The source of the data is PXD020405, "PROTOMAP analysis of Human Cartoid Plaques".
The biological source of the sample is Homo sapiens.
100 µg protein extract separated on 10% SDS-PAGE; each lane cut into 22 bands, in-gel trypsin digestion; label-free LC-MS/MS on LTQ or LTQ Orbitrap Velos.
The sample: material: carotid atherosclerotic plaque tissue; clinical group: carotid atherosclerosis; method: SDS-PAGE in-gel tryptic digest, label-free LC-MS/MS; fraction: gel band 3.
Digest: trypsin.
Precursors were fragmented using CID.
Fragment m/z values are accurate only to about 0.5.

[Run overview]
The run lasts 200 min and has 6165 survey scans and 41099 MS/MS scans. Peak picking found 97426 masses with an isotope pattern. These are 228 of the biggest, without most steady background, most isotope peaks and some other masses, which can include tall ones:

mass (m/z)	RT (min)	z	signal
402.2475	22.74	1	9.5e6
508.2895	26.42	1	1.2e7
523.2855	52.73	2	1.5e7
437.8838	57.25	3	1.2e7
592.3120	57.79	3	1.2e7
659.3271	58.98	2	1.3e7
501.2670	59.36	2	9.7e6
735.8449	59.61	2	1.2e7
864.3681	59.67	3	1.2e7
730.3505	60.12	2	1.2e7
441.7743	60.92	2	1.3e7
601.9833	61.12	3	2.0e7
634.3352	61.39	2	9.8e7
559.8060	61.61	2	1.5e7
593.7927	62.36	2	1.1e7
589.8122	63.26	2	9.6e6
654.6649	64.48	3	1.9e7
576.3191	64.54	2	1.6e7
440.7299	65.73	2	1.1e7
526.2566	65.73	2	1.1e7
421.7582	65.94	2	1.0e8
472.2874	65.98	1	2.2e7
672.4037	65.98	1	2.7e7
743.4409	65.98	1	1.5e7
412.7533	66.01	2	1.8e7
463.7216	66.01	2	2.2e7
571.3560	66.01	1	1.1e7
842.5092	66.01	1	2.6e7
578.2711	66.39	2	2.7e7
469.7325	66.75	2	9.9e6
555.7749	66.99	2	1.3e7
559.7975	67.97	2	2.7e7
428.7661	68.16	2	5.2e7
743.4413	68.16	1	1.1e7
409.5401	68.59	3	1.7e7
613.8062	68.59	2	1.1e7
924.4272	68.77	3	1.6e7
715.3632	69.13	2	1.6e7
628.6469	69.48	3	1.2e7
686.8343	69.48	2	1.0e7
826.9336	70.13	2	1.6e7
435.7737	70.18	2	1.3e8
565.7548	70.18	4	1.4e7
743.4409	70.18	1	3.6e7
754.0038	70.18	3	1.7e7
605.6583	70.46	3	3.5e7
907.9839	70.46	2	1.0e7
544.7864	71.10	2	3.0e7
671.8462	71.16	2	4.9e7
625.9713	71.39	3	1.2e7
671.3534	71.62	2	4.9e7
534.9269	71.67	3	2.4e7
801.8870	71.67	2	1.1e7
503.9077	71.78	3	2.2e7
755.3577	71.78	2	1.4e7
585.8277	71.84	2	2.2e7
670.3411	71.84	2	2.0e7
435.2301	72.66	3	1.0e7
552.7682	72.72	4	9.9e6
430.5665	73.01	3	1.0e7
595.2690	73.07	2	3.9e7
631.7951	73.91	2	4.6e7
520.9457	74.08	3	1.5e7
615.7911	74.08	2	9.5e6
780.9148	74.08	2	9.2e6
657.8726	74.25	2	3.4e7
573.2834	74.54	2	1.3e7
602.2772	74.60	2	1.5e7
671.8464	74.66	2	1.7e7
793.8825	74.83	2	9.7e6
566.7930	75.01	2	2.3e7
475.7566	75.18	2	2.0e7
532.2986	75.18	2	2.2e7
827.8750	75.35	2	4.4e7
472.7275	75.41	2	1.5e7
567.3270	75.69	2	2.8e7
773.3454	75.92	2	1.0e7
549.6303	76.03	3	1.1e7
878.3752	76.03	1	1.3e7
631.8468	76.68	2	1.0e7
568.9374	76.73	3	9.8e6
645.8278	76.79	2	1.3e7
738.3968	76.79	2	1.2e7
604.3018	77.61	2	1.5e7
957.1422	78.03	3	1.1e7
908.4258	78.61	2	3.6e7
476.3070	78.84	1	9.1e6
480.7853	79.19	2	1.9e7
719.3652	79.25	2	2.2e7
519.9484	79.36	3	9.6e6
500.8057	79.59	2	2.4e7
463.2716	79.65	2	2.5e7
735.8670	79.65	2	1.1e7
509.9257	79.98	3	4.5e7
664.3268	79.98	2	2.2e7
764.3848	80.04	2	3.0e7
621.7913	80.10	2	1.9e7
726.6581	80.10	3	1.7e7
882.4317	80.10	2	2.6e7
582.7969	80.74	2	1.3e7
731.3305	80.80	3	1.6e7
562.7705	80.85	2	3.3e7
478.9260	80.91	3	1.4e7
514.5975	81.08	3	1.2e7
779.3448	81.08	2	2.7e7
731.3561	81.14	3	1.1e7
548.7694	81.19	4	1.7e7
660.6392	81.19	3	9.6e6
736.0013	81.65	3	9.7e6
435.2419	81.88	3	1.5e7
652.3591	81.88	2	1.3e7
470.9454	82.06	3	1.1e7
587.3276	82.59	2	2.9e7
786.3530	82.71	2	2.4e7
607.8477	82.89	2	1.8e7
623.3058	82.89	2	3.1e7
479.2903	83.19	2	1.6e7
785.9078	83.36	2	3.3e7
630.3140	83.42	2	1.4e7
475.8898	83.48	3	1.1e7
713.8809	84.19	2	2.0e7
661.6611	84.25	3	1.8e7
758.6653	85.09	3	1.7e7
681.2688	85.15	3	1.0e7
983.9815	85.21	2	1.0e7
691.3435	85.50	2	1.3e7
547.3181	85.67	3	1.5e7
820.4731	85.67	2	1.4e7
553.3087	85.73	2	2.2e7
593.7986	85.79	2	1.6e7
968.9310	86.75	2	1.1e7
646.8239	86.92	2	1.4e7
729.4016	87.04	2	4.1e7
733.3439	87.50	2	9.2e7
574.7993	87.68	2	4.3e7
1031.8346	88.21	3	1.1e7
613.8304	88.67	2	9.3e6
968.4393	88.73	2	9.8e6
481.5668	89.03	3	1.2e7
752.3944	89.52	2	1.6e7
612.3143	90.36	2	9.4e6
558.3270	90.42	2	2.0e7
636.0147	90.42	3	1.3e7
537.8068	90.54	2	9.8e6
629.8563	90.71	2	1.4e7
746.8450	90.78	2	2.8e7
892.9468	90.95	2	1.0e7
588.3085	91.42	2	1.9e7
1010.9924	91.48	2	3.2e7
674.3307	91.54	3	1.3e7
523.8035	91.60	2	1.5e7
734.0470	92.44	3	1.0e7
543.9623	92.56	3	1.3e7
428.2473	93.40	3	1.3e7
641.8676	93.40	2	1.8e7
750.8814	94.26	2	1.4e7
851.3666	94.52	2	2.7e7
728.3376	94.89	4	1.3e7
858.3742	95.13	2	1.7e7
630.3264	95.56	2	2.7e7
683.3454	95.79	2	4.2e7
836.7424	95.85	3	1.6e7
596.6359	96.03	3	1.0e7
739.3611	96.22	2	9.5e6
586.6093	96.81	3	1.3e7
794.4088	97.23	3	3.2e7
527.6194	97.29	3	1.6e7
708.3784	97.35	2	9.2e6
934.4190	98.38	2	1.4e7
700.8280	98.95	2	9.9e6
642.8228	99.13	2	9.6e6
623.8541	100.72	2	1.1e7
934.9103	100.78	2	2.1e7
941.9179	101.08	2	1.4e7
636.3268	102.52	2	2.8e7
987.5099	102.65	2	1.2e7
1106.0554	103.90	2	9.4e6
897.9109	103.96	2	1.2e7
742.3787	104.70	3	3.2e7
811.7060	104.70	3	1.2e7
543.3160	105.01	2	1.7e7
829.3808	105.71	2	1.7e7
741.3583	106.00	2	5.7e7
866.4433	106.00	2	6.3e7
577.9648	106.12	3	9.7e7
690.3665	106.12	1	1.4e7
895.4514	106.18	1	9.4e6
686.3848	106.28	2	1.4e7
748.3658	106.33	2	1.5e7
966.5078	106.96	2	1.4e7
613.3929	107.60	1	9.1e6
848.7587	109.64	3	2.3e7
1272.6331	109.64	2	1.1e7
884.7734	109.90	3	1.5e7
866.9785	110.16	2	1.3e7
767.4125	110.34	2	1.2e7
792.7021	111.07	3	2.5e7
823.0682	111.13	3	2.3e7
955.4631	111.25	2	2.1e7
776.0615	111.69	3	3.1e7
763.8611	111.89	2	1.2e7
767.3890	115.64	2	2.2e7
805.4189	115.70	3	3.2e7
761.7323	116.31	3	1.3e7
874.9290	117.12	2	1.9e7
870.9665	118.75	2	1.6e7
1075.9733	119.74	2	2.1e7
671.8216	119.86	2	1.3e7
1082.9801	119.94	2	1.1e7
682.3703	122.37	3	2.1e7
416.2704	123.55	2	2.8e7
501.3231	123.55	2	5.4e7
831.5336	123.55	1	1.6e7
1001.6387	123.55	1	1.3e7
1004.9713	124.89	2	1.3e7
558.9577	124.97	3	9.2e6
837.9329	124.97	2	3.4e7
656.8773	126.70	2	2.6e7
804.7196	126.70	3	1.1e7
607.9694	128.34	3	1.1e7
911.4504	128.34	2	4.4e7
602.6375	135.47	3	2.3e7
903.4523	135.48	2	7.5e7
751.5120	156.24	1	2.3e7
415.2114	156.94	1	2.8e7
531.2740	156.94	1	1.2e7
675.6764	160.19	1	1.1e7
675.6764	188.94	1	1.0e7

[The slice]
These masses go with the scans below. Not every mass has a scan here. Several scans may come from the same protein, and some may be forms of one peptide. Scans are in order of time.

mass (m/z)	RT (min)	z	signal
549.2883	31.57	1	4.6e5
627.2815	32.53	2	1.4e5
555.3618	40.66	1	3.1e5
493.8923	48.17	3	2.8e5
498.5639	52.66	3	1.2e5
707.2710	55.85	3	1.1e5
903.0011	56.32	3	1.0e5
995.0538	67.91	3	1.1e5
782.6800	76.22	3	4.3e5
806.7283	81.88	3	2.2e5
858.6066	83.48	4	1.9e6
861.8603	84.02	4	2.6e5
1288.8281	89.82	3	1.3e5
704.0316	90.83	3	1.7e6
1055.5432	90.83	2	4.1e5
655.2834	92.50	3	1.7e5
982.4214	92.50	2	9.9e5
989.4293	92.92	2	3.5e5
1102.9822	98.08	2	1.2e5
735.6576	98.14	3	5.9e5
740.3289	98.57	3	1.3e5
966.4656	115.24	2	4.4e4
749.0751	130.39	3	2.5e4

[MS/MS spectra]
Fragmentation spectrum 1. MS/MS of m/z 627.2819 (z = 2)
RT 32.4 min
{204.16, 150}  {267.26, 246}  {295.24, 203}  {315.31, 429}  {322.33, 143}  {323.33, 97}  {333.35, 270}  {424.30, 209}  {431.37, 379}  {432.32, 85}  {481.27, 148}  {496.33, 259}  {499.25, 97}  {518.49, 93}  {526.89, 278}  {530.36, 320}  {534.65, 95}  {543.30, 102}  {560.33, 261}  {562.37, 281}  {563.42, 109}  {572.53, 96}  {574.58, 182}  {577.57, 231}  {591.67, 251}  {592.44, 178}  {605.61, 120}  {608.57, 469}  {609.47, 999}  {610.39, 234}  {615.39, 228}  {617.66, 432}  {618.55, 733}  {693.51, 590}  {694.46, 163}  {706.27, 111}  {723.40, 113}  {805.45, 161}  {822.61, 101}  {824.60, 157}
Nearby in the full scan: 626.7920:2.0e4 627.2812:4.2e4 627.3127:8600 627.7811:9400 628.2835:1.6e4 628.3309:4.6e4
Peak identities:
431.37	y3 +QQR
530.36	y4 +V
693.51	y5 +Y
824.60	y6 +M
526.89	y8^2 +NN
591.67	y9^2 +E
315.31	b3 +AEN
560.33	b5 +NM
723.40	b6 +Y
822.61	b7 +V
543.30	b5-17
805.45	b7-17
617.66	p-18^2
432.32	y3+i
694.46	y5+i
Assignment: AENNMYVQQR via the M+1 peak
Probability correct: 30%
Also possible: AENN[Deamidated]MYVQQR, probability 30%; AEN[Deamidated]NMYVQQR, probability 20%

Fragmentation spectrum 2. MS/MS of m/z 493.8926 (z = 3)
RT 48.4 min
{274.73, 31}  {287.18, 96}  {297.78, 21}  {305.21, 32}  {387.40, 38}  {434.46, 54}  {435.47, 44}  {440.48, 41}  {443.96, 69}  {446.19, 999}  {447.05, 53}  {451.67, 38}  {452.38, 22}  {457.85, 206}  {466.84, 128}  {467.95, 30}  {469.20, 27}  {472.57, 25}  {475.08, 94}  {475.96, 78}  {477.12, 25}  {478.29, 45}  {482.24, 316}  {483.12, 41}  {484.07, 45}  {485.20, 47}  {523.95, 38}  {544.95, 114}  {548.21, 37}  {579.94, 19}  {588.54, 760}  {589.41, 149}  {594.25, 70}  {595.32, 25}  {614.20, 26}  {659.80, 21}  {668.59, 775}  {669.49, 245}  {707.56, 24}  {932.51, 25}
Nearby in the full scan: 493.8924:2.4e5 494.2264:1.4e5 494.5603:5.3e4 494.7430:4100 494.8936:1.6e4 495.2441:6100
Peak identities:
594.25	y4
297.78	y4^2
932.51	y7 +PQL
466.84	y7^2
544.95	y8^2 +R
588.54	y9^2 +S
668.59	y10^2 +C[Carbamidomethyl]
446.19	y10^3
475.08	y11^3 +S
305.21	b3 +GSC[Carbamidomethyl]
548.21	b5 +SR
274.73	b5^2
387.40	b7^2 +PQ
443.96	b8^2 +L
523.95	b9^2 +C[Carbamidomethyl]
457.85	y7-18^2
287.18	b3-18
595.32	y4+i
Assignment: GSC[Carbamidomethyl]SRPQLC[Carbamidomethyl]VC[Carbamidomethyl]R
Probability correct: 99%

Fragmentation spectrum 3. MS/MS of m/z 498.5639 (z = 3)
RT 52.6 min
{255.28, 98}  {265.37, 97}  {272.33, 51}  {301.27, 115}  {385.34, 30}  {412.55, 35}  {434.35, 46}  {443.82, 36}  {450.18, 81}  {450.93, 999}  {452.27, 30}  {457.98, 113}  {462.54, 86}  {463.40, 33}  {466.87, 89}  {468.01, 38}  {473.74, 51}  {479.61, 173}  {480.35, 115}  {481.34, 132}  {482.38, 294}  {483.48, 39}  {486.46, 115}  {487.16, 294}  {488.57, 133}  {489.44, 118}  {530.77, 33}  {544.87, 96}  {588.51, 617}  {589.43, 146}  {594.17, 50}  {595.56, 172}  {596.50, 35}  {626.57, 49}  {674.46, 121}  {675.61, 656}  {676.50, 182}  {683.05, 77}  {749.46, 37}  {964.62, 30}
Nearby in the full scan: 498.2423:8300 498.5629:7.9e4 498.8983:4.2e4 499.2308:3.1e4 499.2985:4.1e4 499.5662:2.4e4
Against scan 2, the neutral mass is about 14.01 Da heavier. Shared peaks include that scan's y4, y7^2, y8^2 and y9^2. Shifted by that mass, divided by the ion's charge: scan 2's b8^2 to 450.93, b9^2 to 530.77, y10^2 to 675.61, y11^3 to 479.61.
Peak identities:
434.35	y3 +VC[Carbamidomethyl]R
594.17	y4 +C[Carbamidomethyl]
466.87	y7^2 +PQL
544.87	y8^2 +R
588.51	y9^2 +S
675.61	y10^2 +C[Propionamide]
479.61	y11^3 +S
450.93	b8^2
530.77	b9^2 +C[Carbamidomethyl]
385.34	b7-18^2
Assignment: GSC[Propionamide]SRPQLC[Carbamidomethyl]VC[Carbamidomethyl]R
Probability correct: 75%

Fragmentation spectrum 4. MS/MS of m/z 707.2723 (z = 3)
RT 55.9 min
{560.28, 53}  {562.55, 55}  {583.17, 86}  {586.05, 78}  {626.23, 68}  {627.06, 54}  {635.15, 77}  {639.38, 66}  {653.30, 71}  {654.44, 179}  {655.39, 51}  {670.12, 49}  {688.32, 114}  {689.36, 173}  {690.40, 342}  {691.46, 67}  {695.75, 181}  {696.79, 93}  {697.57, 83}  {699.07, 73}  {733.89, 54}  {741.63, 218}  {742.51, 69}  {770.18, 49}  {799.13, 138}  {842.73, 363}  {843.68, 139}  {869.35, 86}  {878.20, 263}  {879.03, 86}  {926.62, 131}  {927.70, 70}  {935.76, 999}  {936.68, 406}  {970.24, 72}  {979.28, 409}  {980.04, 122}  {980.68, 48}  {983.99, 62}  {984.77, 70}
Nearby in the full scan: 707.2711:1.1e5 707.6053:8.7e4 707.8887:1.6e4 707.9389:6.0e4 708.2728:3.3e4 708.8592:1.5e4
Peak identities: none made
Assignment: none found

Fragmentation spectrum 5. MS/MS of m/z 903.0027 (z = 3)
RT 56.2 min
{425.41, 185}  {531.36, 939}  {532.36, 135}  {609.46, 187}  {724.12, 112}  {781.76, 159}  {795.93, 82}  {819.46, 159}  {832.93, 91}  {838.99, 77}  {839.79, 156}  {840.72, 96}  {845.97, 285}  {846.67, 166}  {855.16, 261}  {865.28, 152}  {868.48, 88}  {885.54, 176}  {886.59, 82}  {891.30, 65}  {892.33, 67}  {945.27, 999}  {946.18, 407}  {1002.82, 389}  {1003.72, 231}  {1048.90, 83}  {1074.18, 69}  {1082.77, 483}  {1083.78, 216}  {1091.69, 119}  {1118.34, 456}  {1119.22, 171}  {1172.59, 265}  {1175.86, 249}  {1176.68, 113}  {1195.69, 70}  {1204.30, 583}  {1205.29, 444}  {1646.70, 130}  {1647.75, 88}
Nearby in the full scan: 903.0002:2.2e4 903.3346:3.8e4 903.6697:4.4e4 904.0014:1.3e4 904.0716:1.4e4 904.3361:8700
Peak identities:
425.41	y6^2
531.36	y8^2 +PD
609.46	y10^2 +GV
724.12	y12^2 +ND
781.76	y13^2 +D
838.99	y14^2 +D
945.27	y16^2 +PD
1002.82	y17^2 +D
1082.77	y18^2 +C[Carbamidomethyl]
1118.34	y19^2 +A
1175.86	y20^2 +D
1204.30	y21^2 +G
845.97	y22^3 +Q
819.46	b8
1646.70	b16
1647.75	b16+i
Assignment: DGQGDAC[Carbamidomethyl]DPDDDNDGVPDDRDNC[Propionamide]R
Probability correct: 65%

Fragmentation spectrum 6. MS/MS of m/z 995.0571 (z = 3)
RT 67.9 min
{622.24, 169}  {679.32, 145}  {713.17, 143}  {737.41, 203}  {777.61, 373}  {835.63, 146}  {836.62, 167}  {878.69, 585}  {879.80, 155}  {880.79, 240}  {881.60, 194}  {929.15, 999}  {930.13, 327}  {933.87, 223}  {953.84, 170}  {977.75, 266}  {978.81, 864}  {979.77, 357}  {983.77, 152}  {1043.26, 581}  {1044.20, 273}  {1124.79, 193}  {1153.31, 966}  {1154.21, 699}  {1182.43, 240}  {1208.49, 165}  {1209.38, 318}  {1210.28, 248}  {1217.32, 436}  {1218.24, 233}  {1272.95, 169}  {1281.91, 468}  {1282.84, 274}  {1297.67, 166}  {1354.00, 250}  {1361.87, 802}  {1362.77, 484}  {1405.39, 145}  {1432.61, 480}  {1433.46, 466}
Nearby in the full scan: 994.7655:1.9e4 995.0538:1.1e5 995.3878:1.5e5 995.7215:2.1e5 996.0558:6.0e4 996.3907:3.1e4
Peak identities:
622.24	y5
737.41	y6 +D
713.17	y12^2
777.61	y13^2 +E
878.69	y15^2 +SD
929.15	y16^2 +T
978.81	y17^2 +V
1043.26	y18^2 +E
1124.79	y19^2 +Y
1153.31	y20^2 +G
1217.32	y21^2 +Q
1281.91	y22^2 +E
679.32	b5
1361.87	y23^2 or b23^2
1405.39	y24^2 or b24^2
Assignment: C[Propionamide]SC[Carbamidomethyl]EQGYEVTSDEKGC[Carbamidomethyl]QDVDEC[Carbamidomethyl]ASR
Probability correct: 70%

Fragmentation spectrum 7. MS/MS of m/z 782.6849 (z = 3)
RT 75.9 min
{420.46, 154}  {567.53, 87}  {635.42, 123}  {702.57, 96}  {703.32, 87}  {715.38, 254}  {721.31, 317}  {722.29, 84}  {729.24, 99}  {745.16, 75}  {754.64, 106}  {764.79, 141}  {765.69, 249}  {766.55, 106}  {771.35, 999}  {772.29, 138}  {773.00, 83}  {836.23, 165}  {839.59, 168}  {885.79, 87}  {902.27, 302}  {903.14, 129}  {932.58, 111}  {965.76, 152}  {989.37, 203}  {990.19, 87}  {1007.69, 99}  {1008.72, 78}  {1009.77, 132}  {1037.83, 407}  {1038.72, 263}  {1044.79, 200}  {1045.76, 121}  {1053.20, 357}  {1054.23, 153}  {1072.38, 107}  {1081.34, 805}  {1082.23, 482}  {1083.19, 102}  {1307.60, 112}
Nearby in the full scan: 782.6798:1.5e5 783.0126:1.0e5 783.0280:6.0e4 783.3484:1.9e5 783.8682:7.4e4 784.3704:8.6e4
Peak identities:
839.59	y8
420.46	y8^2
1053.20	y10 +LT
729.24	y13^2 +NEC[Carbamidomethyl]
836.23	y15^2 +DV
885.79	y16^2 +V
965.76	y17^2 +C[Carbamidomethyl]
1037.83	y19^2 +GS
1081.34	y20^2 +S
721.31	y20^3
567.53	b11^2
754.64	b14^2 +C[Carbamidomethyl]LT
745.16	b14-18^2
1054.23	y10+i
Assignment: GQSGSC[Carbamidomethyl]VDVNEC[Carbamidomethyl]LTPGVC[Propionamide]AHGK
Probability correct: 35%

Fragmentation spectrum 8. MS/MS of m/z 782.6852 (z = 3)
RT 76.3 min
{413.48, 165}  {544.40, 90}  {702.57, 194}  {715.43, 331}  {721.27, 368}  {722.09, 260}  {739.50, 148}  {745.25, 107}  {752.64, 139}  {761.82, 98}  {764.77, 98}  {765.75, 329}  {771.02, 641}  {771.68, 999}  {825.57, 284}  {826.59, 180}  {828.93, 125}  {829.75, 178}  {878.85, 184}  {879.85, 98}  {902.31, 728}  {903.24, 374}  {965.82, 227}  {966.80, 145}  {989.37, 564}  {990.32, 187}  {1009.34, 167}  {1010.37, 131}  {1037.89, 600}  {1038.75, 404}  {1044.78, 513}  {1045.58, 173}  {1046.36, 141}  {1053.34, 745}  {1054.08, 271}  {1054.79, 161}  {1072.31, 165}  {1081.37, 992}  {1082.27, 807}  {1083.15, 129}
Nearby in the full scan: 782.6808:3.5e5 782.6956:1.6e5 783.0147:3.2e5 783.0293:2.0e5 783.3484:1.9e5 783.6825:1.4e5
Peak identities:
825.57	y8
413.48	y8^2
771.68	y14^2
828.93	y15^2 +D
965.82	y17^2 +C[Propionamide]V
1009.34	y18^2 +S
1037.89	y19^2 +G
1081.37	y20^2 +S
721.27	y20^3
878.85	y16^2 or b17-18^2
1072.31	b20^2 or y20-18^2
826.59	y8+i
Assignment: GQSGSC[Propionamide]VDVNEC[Carbamidomethyl]LTPGVC[Carbamidomethyl]AHGK
Probability correct: 40%

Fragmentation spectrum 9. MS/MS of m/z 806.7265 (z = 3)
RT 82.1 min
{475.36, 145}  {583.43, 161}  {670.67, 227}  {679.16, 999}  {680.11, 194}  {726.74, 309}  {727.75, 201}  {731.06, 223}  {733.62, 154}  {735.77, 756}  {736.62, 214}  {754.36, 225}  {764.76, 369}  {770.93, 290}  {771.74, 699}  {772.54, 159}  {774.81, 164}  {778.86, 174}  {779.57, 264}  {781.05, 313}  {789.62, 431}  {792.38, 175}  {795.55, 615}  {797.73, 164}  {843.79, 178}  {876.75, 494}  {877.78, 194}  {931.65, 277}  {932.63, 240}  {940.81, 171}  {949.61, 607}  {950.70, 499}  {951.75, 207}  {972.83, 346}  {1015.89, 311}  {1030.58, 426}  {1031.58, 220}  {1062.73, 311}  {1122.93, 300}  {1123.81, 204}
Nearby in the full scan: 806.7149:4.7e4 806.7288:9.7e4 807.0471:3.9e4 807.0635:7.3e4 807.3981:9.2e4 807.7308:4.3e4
Peak identities:
733.62	y6
949.61	y8 +SE
475.36	y8^2
1062.73	y9 +I
781.05	y14^2
679.16	b13^2
735.77	b14^2 +I
778.86	b15^2 +S
843.79	b16^2 +E
1015.89	b19^2 +NTE
1122.93	b21^2 +TL
Assignment: KGC[Propionamide]QQGQGAEINAISENTETLR
Probability correct: 30%

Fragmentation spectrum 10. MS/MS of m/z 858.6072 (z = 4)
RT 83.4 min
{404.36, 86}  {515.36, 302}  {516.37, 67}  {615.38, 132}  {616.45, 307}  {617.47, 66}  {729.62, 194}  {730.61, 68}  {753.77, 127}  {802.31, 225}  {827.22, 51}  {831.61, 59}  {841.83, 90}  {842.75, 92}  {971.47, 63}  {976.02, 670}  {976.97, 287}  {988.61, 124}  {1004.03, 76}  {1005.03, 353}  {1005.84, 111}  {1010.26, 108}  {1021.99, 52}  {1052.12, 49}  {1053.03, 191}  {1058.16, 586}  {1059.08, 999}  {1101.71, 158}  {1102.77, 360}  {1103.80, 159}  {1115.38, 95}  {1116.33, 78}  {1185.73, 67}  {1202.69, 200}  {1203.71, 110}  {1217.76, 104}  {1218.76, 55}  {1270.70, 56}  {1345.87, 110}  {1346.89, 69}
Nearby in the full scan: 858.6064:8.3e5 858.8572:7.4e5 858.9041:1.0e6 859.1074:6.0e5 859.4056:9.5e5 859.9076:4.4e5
Peak identities:
404.36	y3 +PC[Carbamidomethyl]K
841.83	y13^2
1115.38	y18^2
827.22	y20^3 +LH
1058.16	y26^3
1202.69	b10
971.47	b24^3
1203.71	b10+i
Assignment: C[Carbamidomethyl]VC[Carbamidomethyl]SPGYQLHPSQAYC[Carbamidomethyl]TDDNEC[Carbamidomethyl]LRDPC[Carbamidomethyl]K via the M+1 peak
Probability correct: 25%

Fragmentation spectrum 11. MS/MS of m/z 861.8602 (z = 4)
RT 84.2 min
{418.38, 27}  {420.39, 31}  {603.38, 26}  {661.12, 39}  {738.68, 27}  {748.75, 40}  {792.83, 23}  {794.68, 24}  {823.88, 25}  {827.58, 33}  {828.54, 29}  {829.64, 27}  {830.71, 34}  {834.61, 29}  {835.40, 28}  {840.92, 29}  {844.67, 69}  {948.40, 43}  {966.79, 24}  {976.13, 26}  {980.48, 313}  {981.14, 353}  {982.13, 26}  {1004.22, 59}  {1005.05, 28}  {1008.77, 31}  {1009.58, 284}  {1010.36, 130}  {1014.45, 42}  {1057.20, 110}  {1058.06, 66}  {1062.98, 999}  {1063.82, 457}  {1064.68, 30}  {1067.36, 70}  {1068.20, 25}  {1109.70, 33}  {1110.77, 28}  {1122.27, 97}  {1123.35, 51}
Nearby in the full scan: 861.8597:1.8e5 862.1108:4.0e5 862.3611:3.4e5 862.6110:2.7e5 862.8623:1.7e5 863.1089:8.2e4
Peak identities:
948.40	y7
1122.27	y18^2
980.48	y24^3
1009.58	y25^3 +S
661.12	b6
1062.98	b18^2
Assignment: C[Carbamidomethyl]VC[Carbamidomethyl]SPGYQLHPSQAYC[Carbamidomethyl]TDDNE[Methyl]C[Carbamidomethyl]LRDPC[Carbamidomethyl]K
Probability correct: 15%
Also possible: C[Carbamidomethyl]VC[Carbamidomethyl]SPGYQLHPSQAYC[Carbamidomethyl]TDD[Methyl]NEC[Carbamidomethyl]LRDPC[Carbamidomethyl]K, probability 5%; C[Carbamidomethyl]VC[Carbamidomethyl]SPGYQLHPSQAYC[Carbamidomethyl]TD[Methyl]DNEC[Carbamidomethyl]LRDPC[Carbamidomethyl]K, probability 5%

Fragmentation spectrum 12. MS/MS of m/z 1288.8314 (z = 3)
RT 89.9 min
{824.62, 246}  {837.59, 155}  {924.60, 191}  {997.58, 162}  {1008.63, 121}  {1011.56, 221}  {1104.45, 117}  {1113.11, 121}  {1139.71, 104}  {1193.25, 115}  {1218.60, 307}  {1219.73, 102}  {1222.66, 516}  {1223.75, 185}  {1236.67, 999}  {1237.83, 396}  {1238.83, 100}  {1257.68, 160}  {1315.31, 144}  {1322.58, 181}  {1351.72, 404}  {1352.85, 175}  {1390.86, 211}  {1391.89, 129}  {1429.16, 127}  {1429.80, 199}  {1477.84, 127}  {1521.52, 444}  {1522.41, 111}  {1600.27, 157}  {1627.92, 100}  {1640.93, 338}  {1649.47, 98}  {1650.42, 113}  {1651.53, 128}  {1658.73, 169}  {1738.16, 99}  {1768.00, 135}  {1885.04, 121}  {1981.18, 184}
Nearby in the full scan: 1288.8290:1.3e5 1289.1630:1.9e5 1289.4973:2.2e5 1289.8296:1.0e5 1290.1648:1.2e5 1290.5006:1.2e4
Peak identities:
837.59	y7
924.60	y8 +S
1011.56	y9 +S
1139.71	y10 +Q
1236.67	y11 +P
1351.72	y12 +D
1640.93	y14 +C[Carbamidomethyl]E
1885.04	y16 +DE
1429.16	y25^2
1521.52	y27^2 +PS
1738.16	y31^2
824.62	b7
1008.63	b9 +PS
1218.60	b11 +PL
1390.86	b13 +GD
1477.84	b14 +S
1981.18	b18
1113.11	b20^2 +DE
1193.25	b21^2 +C[Carbamidomethyl]
1649.47	b29-18^2
1257.68	b22^2 or b12-18
1315.31	b23^2 or y23-18^2
1219.73	b11+i
1237.83	y11+i
1352.85	y12+i
1391.89	b13+i
Assignment: DC[Carbamidomethyl]DGGYRPSPLGDSC[Carbamidomethyl]EDVDEC[Carbamidomethyl]EDPQSSC[Propionamide]LGGEC[Carbamidomethyl]K
Probability correct: 35%

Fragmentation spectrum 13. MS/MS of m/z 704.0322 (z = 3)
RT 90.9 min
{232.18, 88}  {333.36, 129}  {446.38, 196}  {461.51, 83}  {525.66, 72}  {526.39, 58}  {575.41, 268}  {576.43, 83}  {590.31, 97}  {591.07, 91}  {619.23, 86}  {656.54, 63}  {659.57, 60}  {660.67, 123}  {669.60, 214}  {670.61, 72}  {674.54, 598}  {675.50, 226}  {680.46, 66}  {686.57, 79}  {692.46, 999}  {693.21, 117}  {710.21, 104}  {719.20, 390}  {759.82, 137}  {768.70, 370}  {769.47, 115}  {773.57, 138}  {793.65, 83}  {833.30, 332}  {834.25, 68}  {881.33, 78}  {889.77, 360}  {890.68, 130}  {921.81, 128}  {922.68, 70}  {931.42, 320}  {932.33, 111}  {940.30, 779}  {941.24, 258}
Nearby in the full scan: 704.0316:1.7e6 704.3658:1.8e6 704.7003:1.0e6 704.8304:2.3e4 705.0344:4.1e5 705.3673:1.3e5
Peak identities:
232.18	y2 +GR
333.36	y3 +T
446.38	y4 +L
575.41	y5 +E
674.54	y6 +V
773.57	y7 +V
659.57	y12^2
680.46	b6
793.65	b7 +I
461.51	b8^2 +Q
590.31	b10^2 +EE
619.23	b11^2 +G
669.60	b12^2 +T
719.20	b13^2 +V
768.70	b14^2 +V
833.30	b15^2 +E
889.77	b16^2 +L
940.30	b17^2 +T
656.54	y6-18
710.21	b13-18^2
660.67	b12-18^2 or y18-18^3
921.81	y17-18^2 or b8
931.42	y9 or b17-18^2
576.43	y5+i
675.50	y6+i
Assignment: LHTEAQIQEEGTVVELTGR
Probability correct: 99%

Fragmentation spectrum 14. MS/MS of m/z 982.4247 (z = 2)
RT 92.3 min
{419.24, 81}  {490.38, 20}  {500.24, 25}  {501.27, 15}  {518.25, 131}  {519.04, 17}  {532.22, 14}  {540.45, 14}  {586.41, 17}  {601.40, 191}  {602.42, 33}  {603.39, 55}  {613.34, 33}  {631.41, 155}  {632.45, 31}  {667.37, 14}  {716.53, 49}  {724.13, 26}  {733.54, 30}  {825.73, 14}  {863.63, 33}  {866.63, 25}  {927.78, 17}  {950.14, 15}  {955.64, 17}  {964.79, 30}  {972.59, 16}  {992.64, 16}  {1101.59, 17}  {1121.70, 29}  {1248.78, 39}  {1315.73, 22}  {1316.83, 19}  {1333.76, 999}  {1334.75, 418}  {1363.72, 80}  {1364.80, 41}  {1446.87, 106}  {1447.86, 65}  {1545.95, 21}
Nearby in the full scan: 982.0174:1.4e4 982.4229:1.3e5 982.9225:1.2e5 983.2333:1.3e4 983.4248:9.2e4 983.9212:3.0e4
Peak identities:
601.40	y5
716.53	y6 +D
863.63	y7 +F
1121.70	y9 +EE
1333.76	y11 +PD
1446.87	y12 +I
724.13	y12^2
1545.95	y13 +V
419.24	b3 +C[Carbamidomethyl]EE
518.25	b4 +V
631.41	b5 +I
972.59	b8 +PDE
1101.59	b9 +E
1248.78	b10 +F
1363.72	b11 +D
1315.73	y11-18
500.24	b4-18
613.34	b5-18
490.38	a4
603.39	a5
602.42	y5+i
632.45	b5+i
1334.75	y11+i
1364.80	b11+i
1447.86	y12+i
Assignment: C[Carbamidomethyl]EEVIPDEEFDPQNSR
Probability correct: 99%

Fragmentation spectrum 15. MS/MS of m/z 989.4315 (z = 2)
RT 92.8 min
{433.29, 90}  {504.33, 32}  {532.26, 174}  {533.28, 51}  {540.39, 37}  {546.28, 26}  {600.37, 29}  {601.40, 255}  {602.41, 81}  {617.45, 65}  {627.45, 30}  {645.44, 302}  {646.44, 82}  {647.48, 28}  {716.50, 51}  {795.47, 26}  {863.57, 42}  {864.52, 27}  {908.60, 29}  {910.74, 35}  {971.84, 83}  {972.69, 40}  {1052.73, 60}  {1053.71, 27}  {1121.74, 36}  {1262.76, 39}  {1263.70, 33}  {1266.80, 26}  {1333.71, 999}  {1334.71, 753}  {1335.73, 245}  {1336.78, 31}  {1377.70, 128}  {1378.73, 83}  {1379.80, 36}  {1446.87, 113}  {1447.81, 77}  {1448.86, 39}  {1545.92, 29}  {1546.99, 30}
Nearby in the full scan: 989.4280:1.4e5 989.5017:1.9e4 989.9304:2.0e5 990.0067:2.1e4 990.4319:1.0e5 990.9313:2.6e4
Relative to scan 14, the neutral mass is about 14.01 Da heavier. The peaks in common include scan 14's y5, y6, y7, y9, y11, y12 and y13. Shifted by that mass: that scan's b3 to 433.29, b4 to 532.26, b5 to 645.44, b10 to 1262.76, b11 to 1377.70.
Peak identities:
601.40	y5
716.50	y6 +D
863.57	y7 +F
1121.74	y9 +EE
1333.71	y11 +PD
1446.87	y12 +I
1545.92	y13 +V
433.29	b3 +C[Propionamide]EE
532.26	b4 +V
645.44	b5 +I
1262.76	b10
1377.70	b11 +D
627.45	b5-18
617.45	a5
533.28	b4+i
602.41	y5+i
646.44	b5+i
864.52	y7+i
1263.70	b10+i
1334.71	y11+i
1378.73	b11+i
1447.81	y12+i
1546.99	y13+i
Assignment: C[Propionamide]EEVIPDEEFDPQNSR
Probability correct: 70%

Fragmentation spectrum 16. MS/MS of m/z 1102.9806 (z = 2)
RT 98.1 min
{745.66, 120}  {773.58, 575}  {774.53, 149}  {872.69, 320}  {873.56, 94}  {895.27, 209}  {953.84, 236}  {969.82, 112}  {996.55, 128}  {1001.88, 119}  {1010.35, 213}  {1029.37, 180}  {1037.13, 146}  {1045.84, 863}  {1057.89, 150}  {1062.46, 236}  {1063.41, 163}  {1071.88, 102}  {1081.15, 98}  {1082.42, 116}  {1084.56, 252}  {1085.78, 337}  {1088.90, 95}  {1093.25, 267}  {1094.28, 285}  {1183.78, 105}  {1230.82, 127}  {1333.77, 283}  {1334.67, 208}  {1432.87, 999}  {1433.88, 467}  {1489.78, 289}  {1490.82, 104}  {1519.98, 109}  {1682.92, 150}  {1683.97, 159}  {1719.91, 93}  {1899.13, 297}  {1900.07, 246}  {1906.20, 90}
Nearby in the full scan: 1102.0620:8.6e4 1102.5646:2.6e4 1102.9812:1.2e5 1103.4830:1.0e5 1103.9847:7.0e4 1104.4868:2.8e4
Peak identities:
773.58	y6
1333.77	y11
1489.78	y12 +R
745.66	y12^2
1719.91	y14 +TE
1906.20	y15 +W
953.84	y15^2
1010.35	y16^2 +I
1045.84	y17^2 +A
872.69	b7
969.82	b8 +P
1230.82	b10 +FN
1432.87	b12 +SD
1519.98	b13 +S
1682.92	b14 +Y
1899.13	b16 +SE
1094.28	p-18^2
774.53	y6+i
873.56	b7+i
1334.67	y11+i
1433.88	b12+i
1490.82	y12+i
1683.97	b14+i
1900.07	b16+i
Assignment: DAIWTERPFNSDSYSEC[Carbamidomethyl]K
Probability correct: 99%

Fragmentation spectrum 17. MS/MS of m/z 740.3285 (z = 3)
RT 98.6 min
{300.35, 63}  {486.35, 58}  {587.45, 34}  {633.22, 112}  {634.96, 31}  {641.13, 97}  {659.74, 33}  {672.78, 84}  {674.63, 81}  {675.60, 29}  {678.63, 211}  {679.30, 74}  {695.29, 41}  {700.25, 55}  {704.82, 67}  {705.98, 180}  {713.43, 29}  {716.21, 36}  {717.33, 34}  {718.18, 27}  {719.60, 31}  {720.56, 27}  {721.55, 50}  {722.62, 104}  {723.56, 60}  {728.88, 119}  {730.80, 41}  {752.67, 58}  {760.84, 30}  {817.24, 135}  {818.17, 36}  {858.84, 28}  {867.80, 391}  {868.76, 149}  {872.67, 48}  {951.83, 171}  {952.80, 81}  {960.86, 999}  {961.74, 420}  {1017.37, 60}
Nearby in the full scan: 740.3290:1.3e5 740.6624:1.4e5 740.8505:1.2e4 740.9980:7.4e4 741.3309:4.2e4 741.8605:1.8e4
Peak identities:
700.25	y5
674.63	y11^2
752.67	y12^2 +R
817.24	y13^2 +E
867.80	y14^2 +T
960.86	y15^2 +W
1017.37	y16^2 +I
678.63	y16^3
300.35	b3 +DAI
486.35	b4 +W
587.45	b5 +T
872.67	b7 +ER
659.74	b11^2
672.78	y16-18^3 or y16-17^3
Assignment: DAIWTERPFNSDSYSEC[Propionamide]K
Probability correct: 35%

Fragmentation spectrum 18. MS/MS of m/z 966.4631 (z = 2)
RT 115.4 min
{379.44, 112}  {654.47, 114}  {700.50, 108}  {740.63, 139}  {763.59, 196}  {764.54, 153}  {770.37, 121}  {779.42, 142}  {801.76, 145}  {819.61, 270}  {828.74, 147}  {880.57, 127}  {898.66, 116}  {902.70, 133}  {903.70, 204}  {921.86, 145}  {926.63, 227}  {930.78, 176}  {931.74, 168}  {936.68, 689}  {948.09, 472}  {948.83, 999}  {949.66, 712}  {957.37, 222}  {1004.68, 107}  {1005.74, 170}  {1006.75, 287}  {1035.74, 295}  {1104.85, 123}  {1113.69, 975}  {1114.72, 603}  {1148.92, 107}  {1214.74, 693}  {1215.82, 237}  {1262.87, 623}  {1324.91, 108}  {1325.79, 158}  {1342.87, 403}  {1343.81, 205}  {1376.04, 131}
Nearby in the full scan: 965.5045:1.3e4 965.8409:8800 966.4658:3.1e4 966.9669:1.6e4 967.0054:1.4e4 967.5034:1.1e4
Peak identities:
740.63	y6
903.70	y7 +Y
1113.69	y9 +PL
1214.74	y10 +T
1342.87	y11 +Q
828.74	y14^2 +VTL
819.61	b7
1325.79	y11-17
700.50	b6-18
898.66	b8-18
1114.72	y9+i
1215.82	y10+i
1343.81	y11+i
Assignment: FEVTLQTPLYC[Propionamide]SMNSK
Probability correct: 35%

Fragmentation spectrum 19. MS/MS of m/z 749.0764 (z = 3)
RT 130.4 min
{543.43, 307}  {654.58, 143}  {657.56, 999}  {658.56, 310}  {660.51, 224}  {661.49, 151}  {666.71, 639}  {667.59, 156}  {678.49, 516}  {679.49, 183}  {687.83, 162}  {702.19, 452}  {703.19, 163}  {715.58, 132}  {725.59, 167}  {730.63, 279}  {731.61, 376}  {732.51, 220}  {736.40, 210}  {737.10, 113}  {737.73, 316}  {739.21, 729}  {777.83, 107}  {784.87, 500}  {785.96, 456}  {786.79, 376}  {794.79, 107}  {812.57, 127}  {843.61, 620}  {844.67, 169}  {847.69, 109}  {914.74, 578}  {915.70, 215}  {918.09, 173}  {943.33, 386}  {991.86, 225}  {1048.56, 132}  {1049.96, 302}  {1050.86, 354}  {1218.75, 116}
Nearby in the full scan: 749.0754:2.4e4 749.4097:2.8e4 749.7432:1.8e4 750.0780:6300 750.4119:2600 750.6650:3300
Peak identities:
543.43	y5
657.56	y6 +N
843.61	y8 +SV
914.74	y9 +A
784.87	y15^2
678.49	b6
1218.75	b11
666.71	b12^2 +L
702.19	b13^2 +A
660.51	b6-18
991.86	b19-18^2
736.40	y14^2 or b14-18^2
658.56	y6+i
844.67	y8+i
915.70	y9+i
Assignment: QSTFTLPLSN[Deamidated]QLASVNPSLVK
Probability correct: 65%
Also possible: QSTFTLPLSNQ[Deamidated]LASVNPSLVK, probability 20%

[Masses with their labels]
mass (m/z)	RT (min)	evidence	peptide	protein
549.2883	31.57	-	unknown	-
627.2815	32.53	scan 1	AENNMYVQQR via the M+1 peak (modification uncertain)	CCDC80
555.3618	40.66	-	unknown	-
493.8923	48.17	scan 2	GSC[Carbamidomethyl]SRPQLC[Carbamidomethyl]VC[Carbamidomethyl]R	LTBP2
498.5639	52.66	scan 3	GSC[Propionamide]SRPQLC[Carbamidomethyl]VC[Carbamidomethyl]R (uncertain)	LTBP2, if the peptide is right
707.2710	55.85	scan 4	unknown	-
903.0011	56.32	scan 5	DGQGDAC[Carbamidomethyl]DPDDDNDGVPDDRDNC[Propionamide]R (uncertain)	THBS2, if the peptide is right
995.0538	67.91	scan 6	C[Propionamide]SC[Carbamidomethyl]EQGYEVTSDEKGC[Carbamidomethyl]QDVDEC[Carbamidomethyl]ASR (uncertain)	LTBP2, if the peptide is right
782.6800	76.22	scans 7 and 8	GQSGSC[Propionamide]VDVNEC[Carbamidomethyl]LTPGVC[Carbamidomethyl]AHGK (only a guess)	LTBP2, if the peptide is right
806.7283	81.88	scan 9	KGC[Propionamide]QQGQGAEINAISENTETLR (only a guess)	THBS2, if the peptide is right
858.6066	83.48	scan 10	C[Carbamidomethyl]VC[Carbamidomethyl]SPGYQLHPSQAYC[Carbamidomethyl]TDDNEC[Carbamidomethyl]LRDPC[Carbamidomethyl]K via the M+1 peak (only a guess)	LTBP2, if the peptide is right
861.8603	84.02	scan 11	C[Carbamidomethyl]VC[Carbamidomethyl]SPGYQLHPSQAYC[Carbamidomethyl]TDDNE[Methyl]C[Carbamidomethyl]LRDPC[Carbamidomethyl]K (only a guess)	LTBP2, if the peptide is right
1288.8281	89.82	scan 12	DC[Carbamidomethyl]DGGYRPSPLGDSC[Carbamidomethyl]EDVDEC[Carbamidomethyl]EDPQSSC[Propionamide]LGGEC[Carbamidomethyl]K (only a guess)	LTBP2, if the peptide is right
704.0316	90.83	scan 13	LHTEAQIQEEGTVVELTGR	A2M
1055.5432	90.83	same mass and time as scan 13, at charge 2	LHTEAQIQEEGTVVELTGR	A2M
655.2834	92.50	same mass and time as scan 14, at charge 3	C[Carbamidomethyl]EEVIPDEEFDPQNSR	LTBP2
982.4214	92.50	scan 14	C[Carbamidomethyl]EEVIPDEEFDPQNSR	LTBP2
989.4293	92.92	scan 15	C[Propionamide]EEVIPDEEFDPQNSR (uncertain)	LTBP2, if the peptide is right
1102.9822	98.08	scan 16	DAIWTERPFNSDSYSEC[Carbamidomethyl]K	ABI3BP
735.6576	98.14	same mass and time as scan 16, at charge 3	DAIWTERPFNSDSYSEC[Carbamidomethyl]K	ABI3BP
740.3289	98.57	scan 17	DAIWTERPFNSDSYSEC[Propionamide]K (only a guess)	ABI3BP, if the peptide is right
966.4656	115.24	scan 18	FEVTLQTPLYC[Propionamide]SMNSK (only a guess)	CD109, if the peptide is right
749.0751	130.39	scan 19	QSTFTLPLSN[Deamidated]QLASVNPSLVK (site uncertain)	LTBP2

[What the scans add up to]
- Scans 2, 14 and 19: 3 peptides of Latent-transforming growth factor beta-binding protein 2 (LTBP2, Q14767). These scans cover residues 199-210, 218-233 and 455-475 of its 1821 residues. Scans 3, 6, 7, 8, 10, 11, 12 and 15 may belong here too.